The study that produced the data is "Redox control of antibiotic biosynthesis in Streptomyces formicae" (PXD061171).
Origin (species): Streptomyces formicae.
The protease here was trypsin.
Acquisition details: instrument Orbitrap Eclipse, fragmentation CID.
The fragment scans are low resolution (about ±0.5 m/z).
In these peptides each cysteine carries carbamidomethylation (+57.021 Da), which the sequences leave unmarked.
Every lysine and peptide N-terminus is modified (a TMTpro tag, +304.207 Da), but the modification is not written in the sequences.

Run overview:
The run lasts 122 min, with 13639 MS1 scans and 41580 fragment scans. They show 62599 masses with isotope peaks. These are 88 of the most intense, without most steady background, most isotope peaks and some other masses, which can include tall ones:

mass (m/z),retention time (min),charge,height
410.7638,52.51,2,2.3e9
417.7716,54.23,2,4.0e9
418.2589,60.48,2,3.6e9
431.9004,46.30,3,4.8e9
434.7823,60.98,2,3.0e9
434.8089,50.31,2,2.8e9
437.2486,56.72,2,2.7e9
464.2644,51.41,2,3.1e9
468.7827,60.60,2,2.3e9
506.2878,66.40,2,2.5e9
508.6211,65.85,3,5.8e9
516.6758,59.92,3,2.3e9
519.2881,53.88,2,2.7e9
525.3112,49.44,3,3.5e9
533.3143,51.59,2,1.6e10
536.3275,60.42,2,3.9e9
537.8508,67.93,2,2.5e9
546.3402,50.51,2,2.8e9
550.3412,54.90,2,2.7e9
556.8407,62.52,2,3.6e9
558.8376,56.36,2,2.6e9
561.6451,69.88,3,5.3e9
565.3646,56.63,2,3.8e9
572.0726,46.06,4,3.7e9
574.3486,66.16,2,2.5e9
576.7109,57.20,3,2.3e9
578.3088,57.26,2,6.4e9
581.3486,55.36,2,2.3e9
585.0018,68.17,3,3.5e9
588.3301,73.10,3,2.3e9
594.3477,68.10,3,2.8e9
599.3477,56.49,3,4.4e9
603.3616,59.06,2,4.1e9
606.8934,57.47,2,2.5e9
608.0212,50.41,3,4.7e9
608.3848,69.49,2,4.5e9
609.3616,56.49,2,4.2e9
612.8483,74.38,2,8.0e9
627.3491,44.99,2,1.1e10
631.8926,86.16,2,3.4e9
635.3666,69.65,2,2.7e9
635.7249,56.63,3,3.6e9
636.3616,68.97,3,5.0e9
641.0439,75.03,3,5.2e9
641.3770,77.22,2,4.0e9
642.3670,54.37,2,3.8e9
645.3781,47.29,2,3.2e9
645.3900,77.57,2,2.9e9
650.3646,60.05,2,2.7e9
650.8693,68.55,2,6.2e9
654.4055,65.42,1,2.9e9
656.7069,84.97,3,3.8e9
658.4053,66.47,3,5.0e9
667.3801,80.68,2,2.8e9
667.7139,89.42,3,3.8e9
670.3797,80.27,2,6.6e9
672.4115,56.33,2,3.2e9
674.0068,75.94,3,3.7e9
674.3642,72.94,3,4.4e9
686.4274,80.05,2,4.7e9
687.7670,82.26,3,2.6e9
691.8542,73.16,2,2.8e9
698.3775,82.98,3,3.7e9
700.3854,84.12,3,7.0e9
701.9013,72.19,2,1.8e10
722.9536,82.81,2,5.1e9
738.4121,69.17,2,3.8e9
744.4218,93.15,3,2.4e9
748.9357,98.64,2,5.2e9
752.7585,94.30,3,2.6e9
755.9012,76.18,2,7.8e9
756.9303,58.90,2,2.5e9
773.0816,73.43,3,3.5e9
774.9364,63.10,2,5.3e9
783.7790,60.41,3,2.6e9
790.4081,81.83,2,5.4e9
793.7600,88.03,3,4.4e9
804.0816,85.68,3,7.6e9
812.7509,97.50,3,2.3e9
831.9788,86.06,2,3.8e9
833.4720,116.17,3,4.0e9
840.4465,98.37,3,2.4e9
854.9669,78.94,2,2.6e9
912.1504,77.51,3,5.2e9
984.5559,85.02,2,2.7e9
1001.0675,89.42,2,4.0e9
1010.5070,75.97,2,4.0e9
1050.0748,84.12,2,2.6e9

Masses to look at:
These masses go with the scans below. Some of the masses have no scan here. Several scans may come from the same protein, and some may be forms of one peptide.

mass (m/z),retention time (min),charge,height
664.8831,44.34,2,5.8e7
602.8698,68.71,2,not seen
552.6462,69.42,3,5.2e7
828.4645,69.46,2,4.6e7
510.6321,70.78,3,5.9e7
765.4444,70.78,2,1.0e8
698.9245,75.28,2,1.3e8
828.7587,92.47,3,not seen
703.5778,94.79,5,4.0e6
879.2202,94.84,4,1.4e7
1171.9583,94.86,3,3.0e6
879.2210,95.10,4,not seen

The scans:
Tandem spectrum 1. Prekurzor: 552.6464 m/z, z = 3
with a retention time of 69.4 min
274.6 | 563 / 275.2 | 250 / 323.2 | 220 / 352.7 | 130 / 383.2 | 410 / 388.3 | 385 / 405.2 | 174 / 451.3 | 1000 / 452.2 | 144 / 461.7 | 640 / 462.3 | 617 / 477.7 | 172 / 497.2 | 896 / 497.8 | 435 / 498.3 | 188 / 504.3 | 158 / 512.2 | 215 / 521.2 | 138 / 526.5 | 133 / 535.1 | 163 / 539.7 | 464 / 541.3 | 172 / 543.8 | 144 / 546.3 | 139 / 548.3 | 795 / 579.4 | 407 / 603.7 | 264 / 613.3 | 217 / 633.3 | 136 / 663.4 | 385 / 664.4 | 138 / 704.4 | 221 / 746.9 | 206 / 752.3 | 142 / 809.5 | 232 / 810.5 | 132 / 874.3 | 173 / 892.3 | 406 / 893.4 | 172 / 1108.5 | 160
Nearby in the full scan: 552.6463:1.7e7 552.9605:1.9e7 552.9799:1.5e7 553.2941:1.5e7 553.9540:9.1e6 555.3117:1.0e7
Assigned peaks:
| m/z | ion |
|---|---|
| 451.3 | y1 +K |
| 548.3 | y2 +P |
| 274.6 | y2^2 |
| 663.4 | y3 +D |
| 526.5 | y7^2 |
| 752.3 | b5 |
| 809.5 | b6 +G |
| 405.2 | b6^2 |
| 461.7 | b7^2 +L |
| 497.2 | b8^2 +A |
| 1108.5 | b9 +D |
| 603.7 | b10^2 +P |
| 452.2 | y1 13C |
| 664.4 | y3 13C |
| 810.5 | b6 13C |
Ranking:
  DGGAFGLADPK, secure

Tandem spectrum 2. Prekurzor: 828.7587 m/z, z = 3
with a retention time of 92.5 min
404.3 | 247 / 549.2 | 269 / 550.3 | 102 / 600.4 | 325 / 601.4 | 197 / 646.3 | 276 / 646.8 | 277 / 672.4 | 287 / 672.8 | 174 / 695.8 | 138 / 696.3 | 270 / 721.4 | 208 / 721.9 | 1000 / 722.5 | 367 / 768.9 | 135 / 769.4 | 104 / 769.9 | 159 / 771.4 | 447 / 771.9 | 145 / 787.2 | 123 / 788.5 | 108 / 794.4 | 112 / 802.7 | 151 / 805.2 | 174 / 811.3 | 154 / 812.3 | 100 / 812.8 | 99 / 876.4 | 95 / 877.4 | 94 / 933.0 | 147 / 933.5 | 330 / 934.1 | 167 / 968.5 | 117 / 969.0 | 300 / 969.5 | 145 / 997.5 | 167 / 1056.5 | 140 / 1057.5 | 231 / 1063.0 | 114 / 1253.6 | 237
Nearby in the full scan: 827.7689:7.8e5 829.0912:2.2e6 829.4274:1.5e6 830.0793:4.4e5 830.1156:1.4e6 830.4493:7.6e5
Assigned peaks:
| m/z | ion |
|---|---|
| 549.2 | y5 |
| 876.4 | y9 |
| 696.3 | b11^2 |
| 769.4 | b12^2 +F |
| 933.0 | b16^2 |
| 969.0 | b17^2 +A |
| 997.5 | b18^2 +G |
| 1063.0 | b19^2 +M |
| 788.5 | a6 or y8-NH3 |
| 805.2 | b13^2 or y8 |
| 550.3 | y5 13C |
Ranking:
  QSGPAAYAQLVFAANAAGMDAR, uncertain

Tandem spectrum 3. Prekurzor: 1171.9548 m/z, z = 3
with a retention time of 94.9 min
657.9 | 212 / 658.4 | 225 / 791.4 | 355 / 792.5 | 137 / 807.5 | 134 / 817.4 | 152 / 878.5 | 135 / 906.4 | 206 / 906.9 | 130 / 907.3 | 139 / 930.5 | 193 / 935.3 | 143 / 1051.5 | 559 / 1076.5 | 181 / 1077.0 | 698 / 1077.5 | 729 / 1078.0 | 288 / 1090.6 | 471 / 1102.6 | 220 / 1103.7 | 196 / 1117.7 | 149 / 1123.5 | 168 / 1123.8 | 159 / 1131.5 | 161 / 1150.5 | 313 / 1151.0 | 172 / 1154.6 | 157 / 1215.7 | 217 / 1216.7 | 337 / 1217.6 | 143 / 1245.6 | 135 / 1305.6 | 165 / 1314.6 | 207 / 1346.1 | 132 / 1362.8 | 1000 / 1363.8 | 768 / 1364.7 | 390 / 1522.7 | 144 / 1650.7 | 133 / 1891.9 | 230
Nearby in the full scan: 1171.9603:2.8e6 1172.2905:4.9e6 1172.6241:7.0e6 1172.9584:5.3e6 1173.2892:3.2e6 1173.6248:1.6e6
Assigned peaks:
| m/z | ion |
|---|---|
| 791.4 | y5 |
| 1314.6 | y11 |
| 657.9 | y11^2 |
| 906.9 | y17^2 |
| 935.3 | y18^2 +G |
| 1077.0 | y21^2 +PGE |
| 1150.5 | y22^2 +F |
| 1102.6 | b8 |
| 1215.7 | b9 +L |
| 1362.8 | b10 +F |
| 1305.6 | b25^2 |
| 1245.6 | b24-H2O^2 |
| 878.5 | a6 |
| 792.5 | y5 13C |
| 1363.8 | b10 13C |
Ranking:
  AAVVNFPVLFPGEGPDGGGNPGGPTNPGVSK, probable

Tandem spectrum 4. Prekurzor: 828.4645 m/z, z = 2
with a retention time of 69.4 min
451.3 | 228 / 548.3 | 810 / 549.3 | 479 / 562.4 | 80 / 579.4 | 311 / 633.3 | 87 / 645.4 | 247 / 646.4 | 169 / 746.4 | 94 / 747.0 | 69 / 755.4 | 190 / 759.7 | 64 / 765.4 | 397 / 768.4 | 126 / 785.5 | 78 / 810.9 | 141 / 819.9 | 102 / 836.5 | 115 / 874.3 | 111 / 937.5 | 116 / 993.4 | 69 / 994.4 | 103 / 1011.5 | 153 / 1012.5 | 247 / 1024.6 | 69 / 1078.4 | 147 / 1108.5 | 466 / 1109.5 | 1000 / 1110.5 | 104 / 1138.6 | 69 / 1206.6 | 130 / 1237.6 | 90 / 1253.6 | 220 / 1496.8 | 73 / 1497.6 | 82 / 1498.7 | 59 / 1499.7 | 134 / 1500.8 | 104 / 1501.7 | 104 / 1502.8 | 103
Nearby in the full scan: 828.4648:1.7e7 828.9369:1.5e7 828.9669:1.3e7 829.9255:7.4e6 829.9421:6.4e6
Same neutral mass as scan 1, in a different charge state and at about the same time. Shared peaks include that scan's b9, y1 and y2.
Assigned peaks:
| m/z | ion |
|---|---|
| 451.3 | y1 +K |
| 548.3 | y2 +P |
| 993.4 | b8 |
| 1108.5 | b9 +D |
| 645.4 | y3-H2O |
Ranking:
  DGGAFGLADPK, probable

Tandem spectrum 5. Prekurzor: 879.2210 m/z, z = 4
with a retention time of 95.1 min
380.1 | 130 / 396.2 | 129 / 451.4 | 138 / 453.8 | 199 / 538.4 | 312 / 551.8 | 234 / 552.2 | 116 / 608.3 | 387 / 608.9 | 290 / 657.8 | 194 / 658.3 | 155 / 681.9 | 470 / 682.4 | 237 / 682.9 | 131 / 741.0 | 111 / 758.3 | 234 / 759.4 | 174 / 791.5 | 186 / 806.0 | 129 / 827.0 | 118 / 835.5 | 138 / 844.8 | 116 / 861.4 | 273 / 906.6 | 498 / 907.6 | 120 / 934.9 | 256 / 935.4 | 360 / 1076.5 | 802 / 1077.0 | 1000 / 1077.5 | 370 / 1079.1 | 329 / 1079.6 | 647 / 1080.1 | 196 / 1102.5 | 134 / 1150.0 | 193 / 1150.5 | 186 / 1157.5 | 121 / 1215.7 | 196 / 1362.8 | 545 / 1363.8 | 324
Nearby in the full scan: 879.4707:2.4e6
Same neutral mass as scan 3, at another charge and at about the same time. Shared peaks include scan 3's b9, b10, y5, y11^2, y18^2, y21^2 and y22^2.
Assigned peaks:
| m/z | ion |
|---|---|
| 451.4 | y1 +K |
| 538.4 | y2 +S |
| 791.5 | y5 +PGV |
| 396.2 | y5^2 |
| 657.8 | y11^2 |
| 935.4 | y18^2 |
| 1077.0 | y21^2 +PGE |
| 1150.0 | y22^2 +F |
| 1215.7 | b9 |
| 1362.8 | b10 +F |
| 681.9 | b10^2 |
| 453.8 | b6^2 or y6^2 |
| 552.2 | y8^2 or b8^2 |
| 906.6 | b6 or y17^2 |
| 1363.8 | b10 13C |
Ranking:
  AAVVNFPVLFPGEGPDGGGNPGGPTNPGVSK, probable

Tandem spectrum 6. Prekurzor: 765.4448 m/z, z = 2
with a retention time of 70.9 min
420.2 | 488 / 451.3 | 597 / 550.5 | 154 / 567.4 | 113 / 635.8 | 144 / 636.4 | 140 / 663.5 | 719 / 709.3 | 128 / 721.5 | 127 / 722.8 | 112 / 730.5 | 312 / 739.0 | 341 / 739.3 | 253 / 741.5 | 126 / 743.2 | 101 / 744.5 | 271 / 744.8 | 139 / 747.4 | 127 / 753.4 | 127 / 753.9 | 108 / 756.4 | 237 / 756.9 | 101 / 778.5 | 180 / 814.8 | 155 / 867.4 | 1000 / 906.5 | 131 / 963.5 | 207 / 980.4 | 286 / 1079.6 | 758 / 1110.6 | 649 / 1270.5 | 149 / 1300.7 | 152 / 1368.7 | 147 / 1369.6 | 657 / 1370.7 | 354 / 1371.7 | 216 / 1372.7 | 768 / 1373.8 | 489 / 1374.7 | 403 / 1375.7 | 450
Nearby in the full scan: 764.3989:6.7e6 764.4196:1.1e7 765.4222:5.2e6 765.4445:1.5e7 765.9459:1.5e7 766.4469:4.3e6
Assigned peaks:
| m/z | ion |
|---|---|
| 451.3 | y1 +K |
| 550.5 | y2 +V |
| 663.5 | y3 +L |
| 778.5 | y4 +D |
| 906.5 | y6 +GA |
| 963.5 | y7 +G |
| 1110.6 | y8 +F |
| 420.2 | b1 +D |
| 567.4 | b2 +F |
| 867.4 | b6 |
| 980.4 | b7 +L |
| 1079.6 | b8 +V |
| 756.4 | precursor-H2O^2 |
Ranking:
  DFGGADLVK, secure

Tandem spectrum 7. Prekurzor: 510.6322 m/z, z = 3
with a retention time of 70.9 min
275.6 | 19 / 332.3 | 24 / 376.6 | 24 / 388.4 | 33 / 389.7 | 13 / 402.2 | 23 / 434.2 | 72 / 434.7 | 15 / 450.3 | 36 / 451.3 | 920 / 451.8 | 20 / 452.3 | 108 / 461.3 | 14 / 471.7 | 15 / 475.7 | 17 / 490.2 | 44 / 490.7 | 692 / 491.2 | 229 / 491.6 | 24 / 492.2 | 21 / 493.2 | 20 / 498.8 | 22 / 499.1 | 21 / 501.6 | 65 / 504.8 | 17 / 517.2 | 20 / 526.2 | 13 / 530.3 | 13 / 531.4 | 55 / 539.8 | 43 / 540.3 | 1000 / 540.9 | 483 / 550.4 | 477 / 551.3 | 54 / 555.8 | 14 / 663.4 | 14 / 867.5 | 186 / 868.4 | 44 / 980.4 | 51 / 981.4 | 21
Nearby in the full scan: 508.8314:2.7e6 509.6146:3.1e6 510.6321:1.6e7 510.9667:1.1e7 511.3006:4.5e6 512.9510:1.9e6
Same neutral mass as scan 6, in a different charge state and at about the same time. The peaks in common include that scan's b6, b7, y1 and y2.
Assigned peaks:
| m/z | ion |
|---|---|
| 451.3 | y1 +K |
| 550.4 | y2 +V |
| 376.6 | b5^2 |
| 867.5 | b6 +D |
| 980.4 | b7 +L |
| 490.7 | b7^2 |
| 540.3 | b8^2 +V |
| 531.4 | b8-H2O^2 |
| 551.3 | y2 13C |
| 868.4 | b6 13C |
| 981.4 | b7 13C |
Ranking:
  DFGGADLVK, secure

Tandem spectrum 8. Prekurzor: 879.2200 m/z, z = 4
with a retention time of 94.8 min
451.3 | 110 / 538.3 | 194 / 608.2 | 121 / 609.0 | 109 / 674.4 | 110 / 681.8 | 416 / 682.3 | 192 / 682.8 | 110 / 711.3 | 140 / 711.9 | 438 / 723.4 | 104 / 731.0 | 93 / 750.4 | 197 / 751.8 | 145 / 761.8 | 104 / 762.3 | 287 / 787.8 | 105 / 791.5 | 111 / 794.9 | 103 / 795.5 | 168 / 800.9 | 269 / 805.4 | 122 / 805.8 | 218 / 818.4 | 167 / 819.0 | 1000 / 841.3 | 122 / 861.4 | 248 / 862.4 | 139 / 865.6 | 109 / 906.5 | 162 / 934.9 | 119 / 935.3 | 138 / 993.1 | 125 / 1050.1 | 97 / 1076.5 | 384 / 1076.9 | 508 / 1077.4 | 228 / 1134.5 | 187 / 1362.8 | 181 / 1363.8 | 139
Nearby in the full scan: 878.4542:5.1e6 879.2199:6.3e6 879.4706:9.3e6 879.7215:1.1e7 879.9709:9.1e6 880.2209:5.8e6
Same precursor as scan 5 and at about the same time. Recurring here: that scan's b10, b10^2, y1, y2, y5, y18^2 and y21^2.
Assigned peaks:
| m/z | ion |
|---|---|
| 451.3 | y1 +K |
| 538.3 | y2 +S |
| 791.5 | y5 +PGV |
| 800.9 | y15^2 |
| 935.3 | y18^2 +GPD |
| 1076.9 | y21^2 +PGE |
| 1362.8 | b10 |
| 681.8 | b10^2 |
| 906.5 | b6 or y17^2 |
| 1363.8 | b10 13C |
Ranking:
  AAVVNFPVLFPGEGPDGGGNPGGPTNPGVSK, probable

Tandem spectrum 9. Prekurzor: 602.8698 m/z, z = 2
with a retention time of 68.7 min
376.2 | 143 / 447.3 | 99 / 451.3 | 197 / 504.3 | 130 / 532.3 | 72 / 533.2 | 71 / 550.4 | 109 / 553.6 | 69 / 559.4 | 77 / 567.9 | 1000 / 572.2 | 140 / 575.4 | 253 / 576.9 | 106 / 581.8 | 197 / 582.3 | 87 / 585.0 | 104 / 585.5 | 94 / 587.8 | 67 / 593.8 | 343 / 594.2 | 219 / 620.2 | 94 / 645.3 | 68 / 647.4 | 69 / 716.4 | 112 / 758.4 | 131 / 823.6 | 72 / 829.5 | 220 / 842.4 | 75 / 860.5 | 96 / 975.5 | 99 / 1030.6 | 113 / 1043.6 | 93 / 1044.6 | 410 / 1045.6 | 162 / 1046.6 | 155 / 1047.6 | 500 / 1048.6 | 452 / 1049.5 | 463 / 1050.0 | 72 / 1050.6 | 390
Assigned peaks:
| m/z | ion |
|---|---|
| 758.4 | y8 |
| 829.5 | y9 +A |
| 376.2 | b1 +A |
| 447.3 | b2 +A |
| 504.3 | b3 +G |
| 716.4 | b5 +VL |
| 860.5 | b7 +GS |
| 1030.6 | b9 +LG |
| 842.4 | b7-H2O |
| 575.4 | a4 |
| 593.8 | precursor-H2O^2 |
Ranking:
  AAGVLGSLGR, secure

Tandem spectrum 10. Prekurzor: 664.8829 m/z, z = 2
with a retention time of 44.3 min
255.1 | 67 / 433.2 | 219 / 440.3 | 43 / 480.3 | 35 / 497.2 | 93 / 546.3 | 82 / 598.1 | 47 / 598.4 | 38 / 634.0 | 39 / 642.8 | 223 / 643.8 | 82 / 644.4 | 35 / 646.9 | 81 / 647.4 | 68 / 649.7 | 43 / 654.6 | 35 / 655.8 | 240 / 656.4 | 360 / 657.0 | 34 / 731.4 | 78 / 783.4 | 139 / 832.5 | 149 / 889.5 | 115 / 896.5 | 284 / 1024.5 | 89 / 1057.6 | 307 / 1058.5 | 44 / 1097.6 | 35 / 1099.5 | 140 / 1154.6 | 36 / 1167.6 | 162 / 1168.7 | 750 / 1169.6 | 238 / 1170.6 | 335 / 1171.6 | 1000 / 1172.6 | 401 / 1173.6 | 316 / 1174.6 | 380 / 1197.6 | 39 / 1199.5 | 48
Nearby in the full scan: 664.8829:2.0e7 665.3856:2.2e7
Assigned peaks:
| m/z | ion |
|---|---|
| 440.3 | y4 |
| 497.2 | y5 +G |
| 598.4 | y6 +T |
| 783.4 | y8 +NA |
| 896.5 | y9 +L |
| 433.2 | b1 +Q |
| 546.3 | b2 +L |
| 731.4 | b4 +NA |
| 832.5 | b5 +T |
| 889.5 | b6 +G |
| 1057.6 | b8 +PA |
| 1154.6 | b9 +P |
| 255.1 | y2-NH3 |
| 480.3 | y5-NH3 |
| 655.8 | precursor-H2O^2 |
| 1058.5 | b8 13C |
Ranking:
  QLNATGPAPR, secure

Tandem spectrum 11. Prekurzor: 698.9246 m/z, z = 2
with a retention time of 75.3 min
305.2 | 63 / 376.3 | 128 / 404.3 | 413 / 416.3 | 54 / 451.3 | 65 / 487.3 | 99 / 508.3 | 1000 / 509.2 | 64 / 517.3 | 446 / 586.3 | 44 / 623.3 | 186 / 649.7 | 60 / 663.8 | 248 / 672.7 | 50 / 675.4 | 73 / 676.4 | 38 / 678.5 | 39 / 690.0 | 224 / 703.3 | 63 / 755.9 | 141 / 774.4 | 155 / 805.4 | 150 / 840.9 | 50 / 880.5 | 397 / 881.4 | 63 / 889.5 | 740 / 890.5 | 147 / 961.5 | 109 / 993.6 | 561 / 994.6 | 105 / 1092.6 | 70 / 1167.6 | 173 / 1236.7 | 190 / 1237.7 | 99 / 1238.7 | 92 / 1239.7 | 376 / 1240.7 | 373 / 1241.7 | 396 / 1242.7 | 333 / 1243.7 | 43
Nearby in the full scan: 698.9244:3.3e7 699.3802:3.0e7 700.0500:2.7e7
Assigned peaks:
| m/z | ion |
|---|---|
| 451.3 | y1 +K |
| 508.3 | y2 +G |
| 623.3 | y3 +D |
| 880.5 | y5 +WA |
| 993.6 | y6 +L |
| 404.3 | b1 +V |
| 517.3 | b2 +L |
| 703.3 | b3 +W |
| 774.4 | b4 +A |
| 889.5 | b5 +D |
| 376.3 | a1 |
| 675.4 | a3 |
| 690.0 | precursor-H2O^2 |
| 509.2 | y2 13C |
| 881.4 | y5 13C |
| 890.5 | b5 13C |
| 994.6 | y6 13C |
Ranking:
  VLWADGK, secure

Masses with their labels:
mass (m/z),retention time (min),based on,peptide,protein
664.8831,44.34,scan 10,QLNATGPAPR,Putative secreted protein (A0A291Q6R1)
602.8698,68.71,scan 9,AAGVLGSLGR,Putative secreted protein (A0A291Q6R1)
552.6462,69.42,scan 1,DGGAFGLADPK,Putative secreted protein (A0A291Q6R1)
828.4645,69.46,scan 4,DGGAFGLADPK,Putative secreted protein (A0A291Q6R1)
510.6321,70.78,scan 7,DFGGADLVK,Putative secreted protein (A0A291Q6R1)
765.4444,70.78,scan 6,DFGGADLVK,Putative secreted protein (A0A291Q6R1)
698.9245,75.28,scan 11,VLWADGK,peptidylprolyl isomerase (A0A291Q428)
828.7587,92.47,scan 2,QSGPAAYAQLVFAANAAGMDAR (uncertain),"Putative secreted protein (A0A291Q6R1), if the peptide is right"
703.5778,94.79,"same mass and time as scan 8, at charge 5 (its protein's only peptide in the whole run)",AAVVNFPVLFPGEGPDGGGNPGGPTNPGVSK,Putative secreted protein (A0A291Q380) (rests on one peptide)
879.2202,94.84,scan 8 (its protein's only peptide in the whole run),AAVVNFPVLFPGEGPDGGGNPGGPTNPGVSK,Putative secreted protein (A0A291Q380) (rests on one peptide)
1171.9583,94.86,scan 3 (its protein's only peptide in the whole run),AAVVNFPVLFPGEGPDGGGNPGGPTNPGVSK,Putative secreted protein (A0A291Q380) (rests on one peptide)
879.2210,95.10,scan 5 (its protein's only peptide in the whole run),AAVVNFPVLFPGEGPDGGGNPGGPTNPGVSK,Putative secreted protein (A0A291Q380) (rests on one peptide)

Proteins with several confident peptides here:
- Scans 1, 4, 6, 7, 9 and 10: 4 peptides of Putative secreted protein (KY5_2393, A0A291Q6R1). These scans cover residues 229-239, 251-260 and 376-394 of its 446 residues. Scan 2 may belong here too.